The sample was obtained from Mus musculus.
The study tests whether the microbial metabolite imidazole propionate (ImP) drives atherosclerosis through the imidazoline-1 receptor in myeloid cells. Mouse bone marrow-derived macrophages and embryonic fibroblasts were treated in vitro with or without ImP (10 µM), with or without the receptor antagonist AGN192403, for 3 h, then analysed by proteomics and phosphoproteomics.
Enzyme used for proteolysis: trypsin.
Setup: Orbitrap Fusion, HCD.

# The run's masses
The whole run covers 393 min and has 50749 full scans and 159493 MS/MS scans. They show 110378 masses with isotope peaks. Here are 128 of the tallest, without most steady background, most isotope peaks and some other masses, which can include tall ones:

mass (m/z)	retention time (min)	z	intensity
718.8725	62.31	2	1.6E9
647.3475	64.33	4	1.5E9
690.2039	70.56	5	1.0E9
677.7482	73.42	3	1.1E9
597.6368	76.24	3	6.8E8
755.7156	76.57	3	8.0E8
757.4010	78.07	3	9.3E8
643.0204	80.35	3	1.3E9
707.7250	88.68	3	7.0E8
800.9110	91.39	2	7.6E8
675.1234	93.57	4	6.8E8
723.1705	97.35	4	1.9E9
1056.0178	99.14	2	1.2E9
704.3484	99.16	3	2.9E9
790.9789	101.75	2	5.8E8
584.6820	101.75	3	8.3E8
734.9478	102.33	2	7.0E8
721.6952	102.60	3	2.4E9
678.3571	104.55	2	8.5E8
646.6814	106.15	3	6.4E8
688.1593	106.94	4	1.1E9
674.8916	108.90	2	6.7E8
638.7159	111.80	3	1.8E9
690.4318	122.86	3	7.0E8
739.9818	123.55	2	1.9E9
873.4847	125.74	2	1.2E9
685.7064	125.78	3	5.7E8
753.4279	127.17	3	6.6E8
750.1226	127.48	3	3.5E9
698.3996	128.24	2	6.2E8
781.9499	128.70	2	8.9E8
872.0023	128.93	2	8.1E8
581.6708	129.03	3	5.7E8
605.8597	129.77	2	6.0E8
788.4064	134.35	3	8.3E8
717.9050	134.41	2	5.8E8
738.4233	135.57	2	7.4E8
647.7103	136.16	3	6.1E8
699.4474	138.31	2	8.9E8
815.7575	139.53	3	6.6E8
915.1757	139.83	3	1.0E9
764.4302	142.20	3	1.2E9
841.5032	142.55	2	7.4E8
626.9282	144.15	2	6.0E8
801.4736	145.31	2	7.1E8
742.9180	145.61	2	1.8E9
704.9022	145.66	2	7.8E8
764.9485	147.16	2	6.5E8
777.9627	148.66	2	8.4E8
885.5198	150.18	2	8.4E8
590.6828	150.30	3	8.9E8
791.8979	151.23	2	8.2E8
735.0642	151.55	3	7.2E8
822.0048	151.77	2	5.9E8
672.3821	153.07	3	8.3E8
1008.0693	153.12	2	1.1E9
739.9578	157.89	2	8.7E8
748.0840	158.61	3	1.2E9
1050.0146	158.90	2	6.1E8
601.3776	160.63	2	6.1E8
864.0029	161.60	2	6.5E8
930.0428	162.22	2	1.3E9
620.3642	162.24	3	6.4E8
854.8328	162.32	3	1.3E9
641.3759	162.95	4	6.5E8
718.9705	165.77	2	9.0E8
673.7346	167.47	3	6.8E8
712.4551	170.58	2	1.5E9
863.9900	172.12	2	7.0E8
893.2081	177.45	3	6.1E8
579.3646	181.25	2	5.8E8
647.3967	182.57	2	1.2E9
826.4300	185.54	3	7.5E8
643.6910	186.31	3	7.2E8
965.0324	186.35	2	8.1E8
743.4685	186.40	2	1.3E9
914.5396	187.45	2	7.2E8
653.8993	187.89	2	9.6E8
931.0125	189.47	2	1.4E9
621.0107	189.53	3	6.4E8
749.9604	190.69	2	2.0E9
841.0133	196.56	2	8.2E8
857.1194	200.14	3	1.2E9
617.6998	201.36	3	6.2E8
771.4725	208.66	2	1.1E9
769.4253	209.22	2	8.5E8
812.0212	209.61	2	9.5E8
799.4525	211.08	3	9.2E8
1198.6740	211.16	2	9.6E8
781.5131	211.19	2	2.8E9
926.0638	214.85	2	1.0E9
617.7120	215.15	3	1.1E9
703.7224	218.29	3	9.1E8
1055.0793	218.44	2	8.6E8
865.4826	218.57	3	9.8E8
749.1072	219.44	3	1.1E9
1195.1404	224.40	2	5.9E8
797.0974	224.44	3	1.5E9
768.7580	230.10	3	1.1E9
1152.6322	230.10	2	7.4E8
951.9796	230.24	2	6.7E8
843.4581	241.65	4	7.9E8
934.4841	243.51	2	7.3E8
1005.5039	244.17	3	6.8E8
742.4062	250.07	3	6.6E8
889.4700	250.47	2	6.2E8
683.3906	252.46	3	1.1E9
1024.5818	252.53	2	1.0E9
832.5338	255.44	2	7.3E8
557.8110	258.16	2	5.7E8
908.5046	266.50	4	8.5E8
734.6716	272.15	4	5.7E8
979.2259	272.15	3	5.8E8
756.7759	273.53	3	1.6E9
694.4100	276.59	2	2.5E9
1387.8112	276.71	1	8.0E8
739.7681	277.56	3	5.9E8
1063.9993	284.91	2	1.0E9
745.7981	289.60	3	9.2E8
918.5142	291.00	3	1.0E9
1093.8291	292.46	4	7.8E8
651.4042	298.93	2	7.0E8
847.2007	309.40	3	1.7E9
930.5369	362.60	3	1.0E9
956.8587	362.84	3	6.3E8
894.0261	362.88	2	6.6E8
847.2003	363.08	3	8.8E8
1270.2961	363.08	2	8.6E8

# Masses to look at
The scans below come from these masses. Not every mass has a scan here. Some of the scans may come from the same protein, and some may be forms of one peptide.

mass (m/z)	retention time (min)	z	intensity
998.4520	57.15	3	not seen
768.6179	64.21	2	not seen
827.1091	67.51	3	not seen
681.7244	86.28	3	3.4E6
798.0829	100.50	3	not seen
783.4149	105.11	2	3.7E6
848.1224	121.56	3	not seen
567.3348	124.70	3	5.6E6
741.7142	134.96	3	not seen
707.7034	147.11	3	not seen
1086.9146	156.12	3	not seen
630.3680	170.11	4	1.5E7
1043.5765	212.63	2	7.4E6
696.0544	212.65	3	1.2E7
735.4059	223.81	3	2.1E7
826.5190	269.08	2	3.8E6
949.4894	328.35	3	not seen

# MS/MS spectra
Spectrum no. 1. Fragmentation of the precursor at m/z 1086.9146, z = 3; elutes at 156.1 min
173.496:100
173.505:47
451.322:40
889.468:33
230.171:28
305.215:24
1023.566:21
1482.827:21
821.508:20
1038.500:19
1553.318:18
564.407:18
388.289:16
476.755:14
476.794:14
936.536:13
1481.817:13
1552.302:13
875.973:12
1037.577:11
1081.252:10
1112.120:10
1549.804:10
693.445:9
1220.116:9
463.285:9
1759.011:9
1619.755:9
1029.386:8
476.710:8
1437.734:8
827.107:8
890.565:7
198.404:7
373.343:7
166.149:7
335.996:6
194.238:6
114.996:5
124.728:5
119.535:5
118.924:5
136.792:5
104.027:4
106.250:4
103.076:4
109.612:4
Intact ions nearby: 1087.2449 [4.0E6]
Peptide call: [+304.2071]-GTGNTSTDGSYK[+304.2071]PSFLTDQELK[+304.2071]
Match probability: 90%
Source protein: Aryl hydrocarbon receptor nuclear translocator (Arnt, P53762)
Assignments:
305.22,tag ion
451.32,y1
463.29,b2
564.41,y2
693.45,y3
821.51,y4
889.47,b12^2+
936.54,y5
1037.58,y6
1038.50,b8
1081.25,p-NH3^3+
1481.82,y10
1482.83,y10 isotope

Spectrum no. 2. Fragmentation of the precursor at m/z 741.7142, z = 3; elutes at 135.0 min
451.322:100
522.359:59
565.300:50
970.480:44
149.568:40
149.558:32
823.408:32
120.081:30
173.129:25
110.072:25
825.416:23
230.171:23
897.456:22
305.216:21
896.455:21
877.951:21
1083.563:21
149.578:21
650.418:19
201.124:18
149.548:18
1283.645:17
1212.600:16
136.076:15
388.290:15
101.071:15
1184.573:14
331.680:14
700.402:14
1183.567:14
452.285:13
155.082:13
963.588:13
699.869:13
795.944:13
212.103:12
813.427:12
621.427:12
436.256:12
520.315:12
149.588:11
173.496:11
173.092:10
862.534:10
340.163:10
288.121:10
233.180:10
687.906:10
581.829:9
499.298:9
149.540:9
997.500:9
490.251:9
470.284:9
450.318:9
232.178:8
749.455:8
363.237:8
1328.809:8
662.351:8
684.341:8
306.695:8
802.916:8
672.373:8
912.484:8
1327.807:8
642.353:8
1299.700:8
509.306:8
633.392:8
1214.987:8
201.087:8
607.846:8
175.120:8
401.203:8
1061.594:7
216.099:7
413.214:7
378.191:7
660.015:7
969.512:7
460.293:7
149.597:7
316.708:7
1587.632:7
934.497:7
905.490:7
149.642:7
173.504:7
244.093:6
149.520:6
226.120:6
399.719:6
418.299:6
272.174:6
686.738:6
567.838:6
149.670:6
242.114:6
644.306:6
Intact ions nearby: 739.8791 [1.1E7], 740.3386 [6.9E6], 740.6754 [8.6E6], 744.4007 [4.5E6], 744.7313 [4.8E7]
Peptide call: [+304.2071]-MEPYATADFNEQAK[+304.2071]
Match probability: 99%
Source protein: SHC SH2 domain-binding protein 1 (Shcbp1, Q9Z179)
Assignments:
101.07,imm Q
120.08,imm F
136.08,imm Y
288.12,TAD internal
305.22,tag ion
436.26,b1
451.32,y1
522.36,y2
565.30,b2
633.39,y3-NH3
650.42,y3
662.35,b3
699.87,y10^2+
825.42,b4
896.46,b5
897.46,b5 isotope
969.51,a6
997.50,b6
1183.57,b8
1184.57,b8 isotope

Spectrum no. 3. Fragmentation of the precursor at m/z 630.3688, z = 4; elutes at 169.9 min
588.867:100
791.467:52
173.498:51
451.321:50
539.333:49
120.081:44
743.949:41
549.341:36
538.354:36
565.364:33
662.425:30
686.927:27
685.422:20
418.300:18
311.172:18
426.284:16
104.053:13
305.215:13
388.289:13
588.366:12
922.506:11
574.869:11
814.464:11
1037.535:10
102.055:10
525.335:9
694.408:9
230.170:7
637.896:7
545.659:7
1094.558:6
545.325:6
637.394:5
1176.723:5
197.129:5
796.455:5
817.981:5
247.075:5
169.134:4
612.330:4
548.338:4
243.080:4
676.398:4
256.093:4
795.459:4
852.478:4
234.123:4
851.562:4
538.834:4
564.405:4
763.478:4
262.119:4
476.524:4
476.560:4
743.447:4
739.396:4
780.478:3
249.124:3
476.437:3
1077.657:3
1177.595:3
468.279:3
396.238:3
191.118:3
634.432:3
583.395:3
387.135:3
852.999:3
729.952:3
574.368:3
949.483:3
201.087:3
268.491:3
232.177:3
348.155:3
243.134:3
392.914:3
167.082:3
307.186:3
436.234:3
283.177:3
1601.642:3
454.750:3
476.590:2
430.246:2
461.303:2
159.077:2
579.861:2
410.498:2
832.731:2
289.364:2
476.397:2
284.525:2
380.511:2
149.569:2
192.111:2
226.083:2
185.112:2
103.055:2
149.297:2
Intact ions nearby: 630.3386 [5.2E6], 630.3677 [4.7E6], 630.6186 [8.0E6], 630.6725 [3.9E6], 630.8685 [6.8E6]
Peptide call: [+304.2071]-K[+304.2071]NPEVPVNFAEFSK[+304.2071]
Match probability: 99%
Source protein: High mobility group protein B3 (Hmgb3, O54879)
Assignments:
102.06,imm E
120.08,imm F
169.13,VP-CO internal
197.13,VP internal
201.09,AE internal
234.12,NF-CO internal
262.12,NF internal
305.22,tag ion
311.17,PVN internal
348.16,FAE internal
426.28,b2^2+
451.32,y1
538.35,y2
539.33,b4^2+
579.86,b5-H2O^2+
588.87,b5^2+
637.39,b6^2+
637.90,b6^2+ isotope
685.42,y3
686.93,b7^2+
743.95,b8^2+
796.46,y4-H2O
814.46,y4
851.56,b2
853.00,b10^2+
1077.66,b4
1176.72,b5
Further peaks fit a co-eluting peptide: [+304.2071]-LMIEMDGTENK[+304.2071], charge 3, m/z 630.34; its peaks: b2 549.34, y2 565.36, b3 662.43, y3 694.41, b4 791.47, y4 795.46, y5 852.48, b5 922.51, b6 1037.54, b7 1094.56

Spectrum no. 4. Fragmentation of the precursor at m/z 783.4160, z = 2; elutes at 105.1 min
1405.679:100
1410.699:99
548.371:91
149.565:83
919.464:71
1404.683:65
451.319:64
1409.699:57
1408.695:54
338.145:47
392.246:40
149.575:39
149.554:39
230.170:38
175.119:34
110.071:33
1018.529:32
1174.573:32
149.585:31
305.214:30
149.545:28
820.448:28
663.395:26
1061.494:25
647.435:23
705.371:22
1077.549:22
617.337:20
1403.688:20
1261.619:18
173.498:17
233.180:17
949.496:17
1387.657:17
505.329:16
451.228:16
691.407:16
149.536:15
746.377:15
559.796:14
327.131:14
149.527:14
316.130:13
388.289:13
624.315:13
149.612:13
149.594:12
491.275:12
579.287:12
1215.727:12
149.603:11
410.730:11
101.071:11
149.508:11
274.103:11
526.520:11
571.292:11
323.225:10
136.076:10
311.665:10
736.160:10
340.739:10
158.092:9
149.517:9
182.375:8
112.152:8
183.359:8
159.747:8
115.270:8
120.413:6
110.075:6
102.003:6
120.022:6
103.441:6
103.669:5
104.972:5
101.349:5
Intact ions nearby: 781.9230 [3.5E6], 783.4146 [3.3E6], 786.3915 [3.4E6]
Peptide call: [+304.2071]-SIWEEQINSR
Match probability: 99%
Source protein: DnaJ homolog subfamily C member 10 (Dnajc10, Q9DC23)
Assignments:
101.07,imm Q
158.09,y1-NH3
175.12,y1
305.21,tag ion
392.25,b1
505.33,b2
579.29,y9-NH3^2+
617.34,y5
691.41,b3
746.38,y6
820.45,b4
949.50,b5
1061.49,y8
1077.55,b6
1174.57,y9
Further peaks fit a co-eluting peptide: [+304.2071]-GEVDVDVPK[+304.2071], charge 2, m/z 783.46; its peaks: y1 451.32, b2 491.28, y2 548.37, y3 647.44, b4 705.37, b6 919.46, b7 1018.53

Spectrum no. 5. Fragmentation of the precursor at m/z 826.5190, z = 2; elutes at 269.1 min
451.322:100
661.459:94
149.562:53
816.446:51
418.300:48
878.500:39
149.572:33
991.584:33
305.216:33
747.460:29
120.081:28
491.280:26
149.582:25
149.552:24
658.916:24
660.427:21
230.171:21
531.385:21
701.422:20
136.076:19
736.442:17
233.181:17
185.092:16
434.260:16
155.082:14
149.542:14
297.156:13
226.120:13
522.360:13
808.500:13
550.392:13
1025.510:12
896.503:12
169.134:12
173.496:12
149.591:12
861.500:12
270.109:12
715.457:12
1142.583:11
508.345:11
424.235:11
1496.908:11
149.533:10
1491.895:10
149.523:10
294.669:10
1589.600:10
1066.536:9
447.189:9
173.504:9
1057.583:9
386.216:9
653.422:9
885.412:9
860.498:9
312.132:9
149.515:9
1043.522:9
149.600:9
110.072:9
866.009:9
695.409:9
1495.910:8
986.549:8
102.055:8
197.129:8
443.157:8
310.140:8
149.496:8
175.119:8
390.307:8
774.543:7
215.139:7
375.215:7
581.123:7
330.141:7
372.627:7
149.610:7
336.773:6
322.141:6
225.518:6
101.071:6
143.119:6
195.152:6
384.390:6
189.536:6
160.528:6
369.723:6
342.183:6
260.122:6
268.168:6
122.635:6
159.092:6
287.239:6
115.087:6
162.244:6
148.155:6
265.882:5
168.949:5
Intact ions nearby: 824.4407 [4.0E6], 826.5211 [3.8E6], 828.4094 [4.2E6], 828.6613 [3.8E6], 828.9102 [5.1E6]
Peptide call: [+304.2071]-LLESMIPIK[+304.2071]
Match probability: 99%
Source protein: Protein YIPF3 (Yipf3, Q3UDR8)
Assignments:
102.06,imm E
305.22,tag ion
342.18,MIP internal
390.31,a1
418.30,b1
451.32,y1
531.39,b2
660.43,b3
661.46,y3
747.46,b4
774.54,y4
860.50,b5-H2O
878.50,b5
991.58,b6

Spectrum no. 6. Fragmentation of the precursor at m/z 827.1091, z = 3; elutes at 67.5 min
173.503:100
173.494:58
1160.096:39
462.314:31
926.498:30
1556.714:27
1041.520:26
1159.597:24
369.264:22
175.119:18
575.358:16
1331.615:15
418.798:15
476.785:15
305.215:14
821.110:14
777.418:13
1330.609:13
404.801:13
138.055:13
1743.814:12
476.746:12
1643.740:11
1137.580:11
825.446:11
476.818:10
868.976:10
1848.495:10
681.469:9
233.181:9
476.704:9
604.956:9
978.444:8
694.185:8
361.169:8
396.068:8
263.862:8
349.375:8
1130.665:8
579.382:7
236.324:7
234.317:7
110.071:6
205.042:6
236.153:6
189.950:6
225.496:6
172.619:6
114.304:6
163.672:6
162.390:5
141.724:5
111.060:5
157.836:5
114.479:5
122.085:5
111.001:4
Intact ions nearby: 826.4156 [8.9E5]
Peptide call: [+304.2071]-K[+304.2071]VSPESSDDTSTTVVYR
Match probability: 99%
Source protein: Isoform 2 of Glutaminase kidney isoform, mitochondrial (Gls, D3Z7P3-2)
Assignments:
175.12,y1
305.22,tag ion
369.26,b1^2+
418.80,b2^2+
462.31,b3^2+
575.36,b5^2+
777.42,b9^2+
821.11,p-H2O^3+
825.45,y7
926.50,y8
1041.52,y9
1330.61,y12
1331.62,y12 isotope
1556.71,y14
1643.74,y15

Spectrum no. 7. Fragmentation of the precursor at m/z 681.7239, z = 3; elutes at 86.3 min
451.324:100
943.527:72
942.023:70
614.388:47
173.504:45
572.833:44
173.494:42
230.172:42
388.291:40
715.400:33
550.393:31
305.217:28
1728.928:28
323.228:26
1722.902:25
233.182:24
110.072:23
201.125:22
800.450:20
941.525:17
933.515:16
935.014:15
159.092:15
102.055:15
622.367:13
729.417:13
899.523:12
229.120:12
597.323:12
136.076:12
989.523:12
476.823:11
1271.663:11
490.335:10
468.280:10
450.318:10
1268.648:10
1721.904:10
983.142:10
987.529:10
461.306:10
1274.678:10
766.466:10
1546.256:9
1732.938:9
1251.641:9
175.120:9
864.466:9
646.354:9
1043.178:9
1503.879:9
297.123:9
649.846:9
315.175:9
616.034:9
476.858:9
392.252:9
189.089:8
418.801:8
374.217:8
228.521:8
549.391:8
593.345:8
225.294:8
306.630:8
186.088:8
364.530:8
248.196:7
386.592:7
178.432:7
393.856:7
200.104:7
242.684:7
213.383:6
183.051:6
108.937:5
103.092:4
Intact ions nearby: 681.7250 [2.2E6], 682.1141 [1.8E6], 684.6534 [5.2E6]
Peptide call: [+304.2071]-YEK[+304.2071]DVADYK[+304.2071]
Match probability: 99%
Source protein: High mobility group protein B3 (Hmgb3, O54879)
Assignments:
102.06,imm E
136.08,imm Y
305.22,tag ion
451.32,y1
468.28,b1
572.83,b4^2+
597.32,b2
614.39,y2
622.37,b5^2+
715.40,b7^2+
729.42,y3
800.45,y4
899.52,y5

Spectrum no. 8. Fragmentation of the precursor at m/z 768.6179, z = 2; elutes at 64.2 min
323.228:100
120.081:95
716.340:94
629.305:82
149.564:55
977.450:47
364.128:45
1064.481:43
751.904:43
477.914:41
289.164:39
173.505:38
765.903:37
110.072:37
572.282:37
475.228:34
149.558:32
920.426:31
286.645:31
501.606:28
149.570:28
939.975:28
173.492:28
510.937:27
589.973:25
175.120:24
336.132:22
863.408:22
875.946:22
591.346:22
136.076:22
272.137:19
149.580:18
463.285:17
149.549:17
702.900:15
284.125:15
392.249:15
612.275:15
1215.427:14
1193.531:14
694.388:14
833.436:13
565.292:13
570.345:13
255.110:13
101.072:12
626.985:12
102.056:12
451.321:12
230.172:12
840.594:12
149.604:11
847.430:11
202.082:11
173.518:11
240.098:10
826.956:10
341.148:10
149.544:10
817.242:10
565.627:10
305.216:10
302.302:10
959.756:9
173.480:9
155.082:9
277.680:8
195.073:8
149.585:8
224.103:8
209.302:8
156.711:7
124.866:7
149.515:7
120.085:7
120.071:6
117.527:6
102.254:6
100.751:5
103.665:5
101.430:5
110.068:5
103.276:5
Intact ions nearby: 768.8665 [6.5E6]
Peptide call: none found

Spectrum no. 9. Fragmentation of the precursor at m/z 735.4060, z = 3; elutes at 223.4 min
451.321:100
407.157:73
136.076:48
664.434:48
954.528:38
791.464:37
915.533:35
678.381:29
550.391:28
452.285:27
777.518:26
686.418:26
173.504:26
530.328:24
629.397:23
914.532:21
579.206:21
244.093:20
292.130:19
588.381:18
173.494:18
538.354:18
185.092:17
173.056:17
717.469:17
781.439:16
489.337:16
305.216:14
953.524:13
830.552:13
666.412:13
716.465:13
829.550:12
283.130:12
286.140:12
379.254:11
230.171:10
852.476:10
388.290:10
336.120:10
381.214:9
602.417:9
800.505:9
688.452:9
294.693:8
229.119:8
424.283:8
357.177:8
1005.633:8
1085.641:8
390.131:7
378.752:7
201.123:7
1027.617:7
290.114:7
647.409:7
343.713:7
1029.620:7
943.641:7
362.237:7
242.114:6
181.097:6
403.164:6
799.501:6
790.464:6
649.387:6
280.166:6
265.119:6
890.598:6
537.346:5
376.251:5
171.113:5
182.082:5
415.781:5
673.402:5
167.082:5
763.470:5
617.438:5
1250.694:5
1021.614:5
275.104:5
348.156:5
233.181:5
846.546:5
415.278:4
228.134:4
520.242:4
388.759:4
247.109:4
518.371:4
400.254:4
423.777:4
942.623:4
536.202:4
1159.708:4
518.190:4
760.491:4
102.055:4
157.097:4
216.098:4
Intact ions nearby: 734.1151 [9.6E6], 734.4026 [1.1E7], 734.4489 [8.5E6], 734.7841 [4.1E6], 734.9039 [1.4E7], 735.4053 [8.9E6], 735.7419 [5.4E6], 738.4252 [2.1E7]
Peptide call: [+304.2071]-FPEIYPSITADQSK[+304.2071]
Match probability: 99%
Source protein: Aryl hydrocarbon receptor nuclear translocator (Arnt, P53762)
Assignments:
102.06,imm E
136.08,imm Y
305.22,tag ion
348.16,YPS internal
451.32,y1
452.29,b1
538.35,y2
649.39,y3-NH3
666.41,y3
678.38,b3
763.47,a4
781.44,y4
791.46,b4
852.48,y5
953.52,y6
954.53,b5
1250.69,y9

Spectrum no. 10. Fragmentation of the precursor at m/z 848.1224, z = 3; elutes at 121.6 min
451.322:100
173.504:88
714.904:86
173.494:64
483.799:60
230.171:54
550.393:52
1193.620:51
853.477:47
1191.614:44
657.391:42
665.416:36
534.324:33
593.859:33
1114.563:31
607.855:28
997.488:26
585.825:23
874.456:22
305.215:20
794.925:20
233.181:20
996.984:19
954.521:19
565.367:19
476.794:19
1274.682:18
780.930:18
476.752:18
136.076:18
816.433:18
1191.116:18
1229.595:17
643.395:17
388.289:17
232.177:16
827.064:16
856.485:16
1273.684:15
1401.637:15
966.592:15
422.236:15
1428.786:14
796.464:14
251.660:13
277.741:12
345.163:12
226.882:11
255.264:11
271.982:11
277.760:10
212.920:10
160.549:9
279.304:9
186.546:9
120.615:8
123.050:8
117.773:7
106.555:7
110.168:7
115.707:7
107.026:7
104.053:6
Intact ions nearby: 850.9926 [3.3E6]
Peptide call: [+304.2071]-GK[+304.2071]GDTFVDC[+57.0215]TGMDVK[+304.2071]
Match probability: 99%
Source protein: SHC SH2 domain-binding protein 1 (Shcbp1, Q9Z179)
Assignments:
104.05,imm M
305.22,tag ion
451.32,y1
483.80,b4^2+
534.32,b5^2+
550.39,y2
607.86,b6^2+
657.39,b7^2+
665.42,y3
714.90,b8^2+
794.93,b9^2+
796.46,y4
853.48,y5
954.52,y6
966.59,b4
996.98,b13^2+
997.49,b13^2+ isotope
1114.56,y7
1229.60,y8
1428.79,b8

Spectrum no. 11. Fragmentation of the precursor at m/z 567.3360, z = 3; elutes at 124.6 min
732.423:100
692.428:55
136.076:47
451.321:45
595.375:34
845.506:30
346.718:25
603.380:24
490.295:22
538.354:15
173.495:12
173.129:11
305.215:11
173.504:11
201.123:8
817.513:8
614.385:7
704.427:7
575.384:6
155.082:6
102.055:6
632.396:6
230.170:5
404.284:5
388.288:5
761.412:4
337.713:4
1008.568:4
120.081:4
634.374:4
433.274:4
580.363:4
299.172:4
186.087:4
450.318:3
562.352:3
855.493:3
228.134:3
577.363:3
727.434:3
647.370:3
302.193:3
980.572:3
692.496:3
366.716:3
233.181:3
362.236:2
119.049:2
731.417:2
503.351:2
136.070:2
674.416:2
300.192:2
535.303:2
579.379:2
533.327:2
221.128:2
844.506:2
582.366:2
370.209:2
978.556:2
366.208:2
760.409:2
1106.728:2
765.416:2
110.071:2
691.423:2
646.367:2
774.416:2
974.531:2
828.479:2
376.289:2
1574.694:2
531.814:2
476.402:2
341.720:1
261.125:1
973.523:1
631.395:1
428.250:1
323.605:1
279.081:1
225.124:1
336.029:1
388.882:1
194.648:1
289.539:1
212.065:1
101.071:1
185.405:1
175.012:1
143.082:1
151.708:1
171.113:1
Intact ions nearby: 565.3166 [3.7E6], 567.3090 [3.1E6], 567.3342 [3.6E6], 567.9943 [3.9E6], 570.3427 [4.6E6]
Peptide call: [+304.2071]-GAGIEIYPGSK[+304.2071]
Match probability: 99%
Source protein: SHC SH2 domain-binding protein 1 (Shcbp1, Q9Z179)
Assignments:
102.06,imm E
136.08,imm Y
155.08,PG internal
171.11,GI internal
261.13,YP internal
305.22,tag ion
337.71,y4-H2O^2+
346.72,y4^2+
362.24,b1
428.25,y5^2+
433.27,b2
451.32,y1
490.30,b3
538.35,y2
575.38,a4
577.36,y3-H2O
595.38,y3
603.38,b4
674.42,y4-H2O
692.43,y4
704.43,a5
732.42,b5
817.51,a6
845.51,b6
855.49,y5
980.57,a7
1008.57,b7
Further peaks fit a co-eluting peptide: [+304.2071]-VENNLTFEK[+304.2071], charge 3, m/z 567.99; its peaks: b2 533.33, y2 580.36, b3 647.37, y3 727.43, b4 761.41, y4 828.48

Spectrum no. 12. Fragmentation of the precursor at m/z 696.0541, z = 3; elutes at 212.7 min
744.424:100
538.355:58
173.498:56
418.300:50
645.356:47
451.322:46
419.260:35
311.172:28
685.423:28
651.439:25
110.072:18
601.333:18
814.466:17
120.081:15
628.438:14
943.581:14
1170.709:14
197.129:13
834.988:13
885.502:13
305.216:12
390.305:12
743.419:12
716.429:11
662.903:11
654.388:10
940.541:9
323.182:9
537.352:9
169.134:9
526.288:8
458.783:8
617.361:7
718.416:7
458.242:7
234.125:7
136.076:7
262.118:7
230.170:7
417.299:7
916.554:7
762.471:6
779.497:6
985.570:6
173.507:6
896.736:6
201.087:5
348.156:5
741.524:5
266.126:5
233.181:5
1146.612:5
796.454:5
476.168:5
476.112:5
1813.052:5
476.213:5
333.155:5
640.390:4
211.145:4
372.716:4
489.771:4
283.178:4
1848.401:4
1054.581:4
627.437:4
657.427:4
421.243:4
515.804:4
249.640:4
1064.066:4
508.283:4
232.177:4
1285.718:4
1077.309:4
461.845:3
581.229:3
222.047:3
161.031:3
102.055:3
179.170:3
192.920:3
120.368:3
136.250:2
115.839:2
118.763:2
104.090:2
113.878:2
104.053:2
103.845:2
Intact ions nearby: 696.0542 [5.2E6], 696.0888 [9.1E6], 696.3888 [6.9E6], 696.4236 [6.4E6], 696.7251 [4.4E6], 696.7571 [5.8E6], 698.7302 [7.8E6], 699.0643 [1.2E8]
Compared with scan 3, the neutral mass is about 432.31 Da lighter. Recurring here: that scan's y1, y2, y3 and y4. Moved by the same mass: that scan's b2 to 419.26 (b1 here), b4 to 645.36 (b3 here), b5 to 744.42 (b4 here).
Peptide call: [+304.2071]-NPEVPVNFAEFSK[+304.2071]
Match probability: 99%
Source protein: High mobility group protein B3 (Hmgb3, O54879)
Assignments:
102.06,imm E
120.08,imm F
305.22,tag ion
311.17,PVN internal
333.16,NFA internal
348.16,FAE internal
419.26,b1
451.32,y1
458.24,PVNF internal
538.36,y2
617.36,a3
645.36,b3
685.42,y3
716.43,a4
744.42,b4
796.45,y4-H2O
814.47,y4
885.50,y5
940.54,b6
1054.58,b7
1146.61,y7
Further peaks fit a co-eluting peptide: [+304.2071]-IPLLSDLNHQISK[+304.2071], charge 3, m/z 696.09; its peaks: b3 628.44, y3 651.44, b4 741.52, y4 779.50, y5 916.55, b6 943.58, b8 1170.71

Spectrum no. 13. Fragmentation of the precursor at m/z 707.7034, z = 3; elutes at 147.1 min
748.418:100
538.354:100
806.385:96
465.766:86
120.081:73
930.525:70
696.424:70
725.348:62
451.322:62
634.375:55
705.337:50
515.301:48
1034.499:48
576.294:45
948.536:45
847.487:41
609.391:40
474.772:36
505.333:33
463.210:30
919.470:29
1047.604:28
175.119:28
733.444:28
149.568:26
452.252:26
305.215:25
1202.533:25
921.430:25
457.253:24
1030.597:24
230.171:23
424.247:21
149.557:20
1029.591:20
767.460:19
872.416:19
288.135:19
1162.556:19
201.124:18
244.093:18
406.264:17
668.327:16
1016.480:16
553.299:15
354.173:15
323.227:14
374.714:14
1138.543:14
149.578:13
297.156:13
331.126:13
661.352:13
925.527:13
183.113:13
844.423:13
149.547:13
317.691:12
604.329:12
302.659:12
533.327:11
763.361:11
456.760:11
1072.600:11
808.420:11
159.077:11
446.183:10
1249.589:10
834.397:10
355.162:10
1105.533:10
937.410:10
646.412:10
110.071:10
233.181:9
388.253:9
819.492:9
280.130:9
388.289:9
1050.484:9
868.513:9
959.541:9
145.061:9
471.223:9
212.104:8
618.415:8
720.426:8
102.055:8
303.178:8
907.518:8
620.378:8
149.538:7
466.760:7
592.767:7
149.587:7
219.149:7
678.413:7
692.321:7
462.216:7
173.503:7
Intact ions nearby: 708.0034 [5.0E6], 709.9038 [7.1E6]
Peptide call: [+304.2071]-VEISPEQLSAASTEAER
Match probability: 90%
Source protein: Lys-63-specific deubiquitinase BRCC36 (Brcc3, P46737)
Assignments:
102.06,imm E
175.12,y1
305.22,tag ion
505.33,a2
533.33,b2
618.42,a3
646.41,b3
692.32,y6
733.44,b4
763.36,y7
834.40,y8
921.43,y9
959.54,b6

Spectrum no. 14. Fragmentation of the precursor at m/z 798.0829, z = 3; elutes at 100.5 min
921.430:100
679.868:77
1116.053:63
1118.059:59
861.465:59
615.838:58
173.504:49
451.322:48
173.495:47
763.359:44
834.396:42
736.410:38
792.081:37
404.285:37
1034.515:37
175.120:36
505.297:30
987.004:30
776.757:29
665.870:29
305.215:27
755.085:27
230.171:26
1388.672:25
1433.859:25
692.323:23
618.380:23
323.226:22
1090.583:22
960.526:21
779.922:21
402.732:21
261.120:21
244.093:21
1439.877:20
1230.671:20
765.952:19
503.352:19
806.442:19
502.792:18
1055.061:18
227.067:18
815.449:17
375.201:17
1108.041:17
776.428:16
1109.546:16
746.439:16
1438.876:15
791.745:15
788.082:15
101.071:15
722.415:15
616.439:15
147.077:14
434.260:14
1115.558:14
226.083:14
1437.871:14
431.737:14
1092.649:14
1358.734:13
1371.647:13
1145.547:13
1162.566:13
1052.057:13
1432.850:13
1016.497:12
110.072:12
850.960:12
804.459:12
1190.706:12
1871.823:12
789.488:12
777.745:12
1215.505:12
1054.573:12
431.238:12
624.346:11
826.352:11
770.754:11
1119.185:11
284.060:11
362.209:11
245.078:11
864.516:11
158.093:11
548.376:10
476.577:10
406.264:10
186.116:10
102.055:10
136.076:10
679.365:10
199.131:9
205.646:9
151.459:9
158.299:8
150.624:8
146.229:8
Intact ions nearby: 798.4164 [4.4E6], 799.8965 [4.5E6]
Against scan 13, this peptide measures about 271.14 Da heavier. Shared peaks include scan 13's y1, y6, y7, y8 and y9. Shifted by that mass: that scan's b2 to 804.46 (b4 here), b6 to 1230.67 (b8 here).
Peptide call: [+304.2071]-DRVEISPEQLSAASTEAER
Match probability: 99%
Source protein: Lys-63-specific deubiquitinase BRCC36 (Brcc3, P46737)
Assignments:
101.07,imm Q
102.06,imm E
158.09,y1-NH3
175.12,y1
305.22,tag ion
375.20,y3
402.73,b4^2+
502.79,b6^2+
615.84,b8^2+
679.87,b9^2+
692.32,y6
736.41,b10^2+
763.36,y7
779.92,b11^2+
792.08,p-H2O^3+
804.46,b4
806.44,b12-H2O^2+
815.45,b12^2+
834.40,y8
850.96,b13^2+
921.43,y9
987.00,y18^2+
1016.50,y10-H2O
1034.52,y10
1145.55,y11-NH3
1162.57,y11
1230.67,b8
1358.73,b9
1371.65,y13-NH3
1388.67,y13

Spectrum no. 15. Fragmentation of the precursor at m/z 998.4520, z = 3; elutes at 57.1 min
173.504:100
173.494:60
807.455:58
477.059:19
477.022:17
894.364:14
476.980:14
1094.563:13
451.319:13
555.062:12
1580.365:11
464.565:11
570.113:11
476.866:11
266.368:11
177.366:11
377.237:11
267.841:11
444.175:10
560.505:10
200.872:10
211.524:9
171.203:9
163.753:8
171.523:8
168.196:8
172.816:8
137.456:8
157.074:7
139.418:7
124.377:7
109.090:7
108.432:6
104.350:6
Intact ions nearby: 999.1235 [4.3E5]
Peptide call: none found

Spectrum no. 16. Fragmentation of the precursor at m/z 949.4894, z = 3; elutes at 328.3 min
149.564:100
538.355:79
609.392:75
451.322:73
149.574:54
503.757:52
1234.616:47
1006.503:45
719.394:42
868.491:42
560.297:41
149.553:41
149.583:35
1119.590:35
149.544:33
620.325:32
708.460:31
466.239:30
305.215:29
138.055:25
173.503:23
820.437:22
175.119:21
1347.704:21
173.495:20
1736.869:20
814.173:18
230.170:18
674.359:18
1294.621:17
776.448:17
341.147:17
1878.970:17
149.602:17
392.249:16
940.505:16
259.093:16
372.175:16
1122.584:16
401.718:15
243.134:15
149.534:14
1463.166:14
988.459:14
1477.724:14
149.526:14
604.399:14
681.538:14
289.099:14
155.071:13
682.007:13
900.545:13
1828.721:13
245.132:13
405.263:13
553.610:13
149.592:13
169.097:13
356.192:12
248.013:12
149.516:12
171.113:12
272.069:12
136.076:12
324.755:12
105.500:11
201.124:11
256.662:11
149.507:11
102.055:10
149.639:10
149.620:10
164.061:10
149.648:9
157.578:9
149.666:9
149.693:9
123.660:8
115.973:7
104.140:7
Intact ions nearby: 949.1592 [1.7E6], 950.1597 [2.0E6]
Peptide call: [+304.2071]-EADVTEGLDLEEMLQC[+57.0215]VASK[+304.2071] via the M+1 peak
Match probability: 98%
Source protein: SHC SH2 domain-binding protein 1 (Shcbp1, Q9Z179)
Assignments:
102.06,imm E
305.22,tag ion
451.32,y1
538.36,y2
609.39,y3
620.33,b3
708.46,y4
719.39,b4
820.44,b5
868.49,y5
1006.50,b7
1119.59,b8
1234.62,b9
1347.70,b10
1878.97,y14-H2O

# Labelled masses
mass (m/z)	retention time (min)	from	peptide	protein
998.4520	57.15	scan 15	no label	-
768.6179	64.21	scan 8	no label	-
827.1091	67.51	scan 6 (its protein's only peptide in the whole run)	[+304.2071]-K[+304.2071]VSPESSDDTSTTVVYR	Gls (rests on one peptide)
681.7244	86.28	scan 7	[+304.2071]-YEK[+304.2071]DVADYK[+304.2071]	Hmgb3
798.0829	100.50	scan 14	[+304.2071]-DRVEISPEQLSAASTEAER	Brcc3
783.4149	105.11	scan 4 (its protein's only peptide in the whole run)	[+304.2071]-SIWEEQINSR	Dnajc10 (rests on one peptide)
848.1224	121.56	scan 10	[+304.2071]-GK[+304.2071]GDTFVDC[+57.0215]TGMDVK[+304.2071]	Shcbp1
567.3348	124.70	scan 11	[+304.2071]-GAGIEIYPGSK[+304.2071]	Shcbp1
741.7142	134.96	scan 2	[+304.2071]-MEPYATADFNEQAK[+304.2071]	Shcbp1
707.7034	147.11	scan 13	[+304.2071]-VEISPEQLSAASTEAER	Brcc3
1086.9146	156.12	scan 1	[+304.2071]-GTGNTSTDGSYK[+304.2071]PSFLTDQELK[+304.2071]	Arnt
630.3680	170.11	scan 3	[+304.2071]-K[+304.2071]NPEVPVNFAEFSK[+304.2071]	Hmgb3
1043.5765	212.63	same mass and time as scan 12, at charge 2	[+304.2071]-NPEVPVNFAEFSK[+304.2071]	Hmgb3
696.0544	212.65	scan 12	[+304.2071]-NPEVPVNFAEFSK[+304.2071]	Hmgb3
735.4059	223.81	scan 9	[+304.2071]-FPEIYPSITADQSK[+304.2071]	Arnt
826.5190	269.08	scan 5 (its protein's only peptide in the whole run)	[+304.2071]-LLESMIPIK[+304.2071]	Yipf3 (rests on one peptide)
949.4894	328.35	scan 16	[+304.2071]-EADVTEGLDLEEMLQC[+57.0215]VASK[+304.2071] via the M+1 peak	Shcbp1

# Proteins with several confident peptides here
- Scans 1 and 9: 2 peptides of Aryl hydrocarbon receptor nuclear translocator (Arnt, P53762). These scans cover residues 144-165 and 559-572 of its 791 residues.
- Scans 2, 10, 11 and 16: 4 peptides of SHC SH2 domain-binding protein 1 (Shcbp1, Q9Z179). These scans cover residues 418-432, 489-499 and 573-606 of its 668 residues.
- Scans 3, 7 and 12: 3 peptides of High mobility group protein B3 (Hmgb3, O54879). These scans cover residues 30-43 and 153-161 of its 200 residues.
- Scans 13 and 14: 2 peptides of Lys-63-specific deubiquitinase BRCC36 (Brcc3, P46737). These scans cover residues 88-106 of its 291 residues.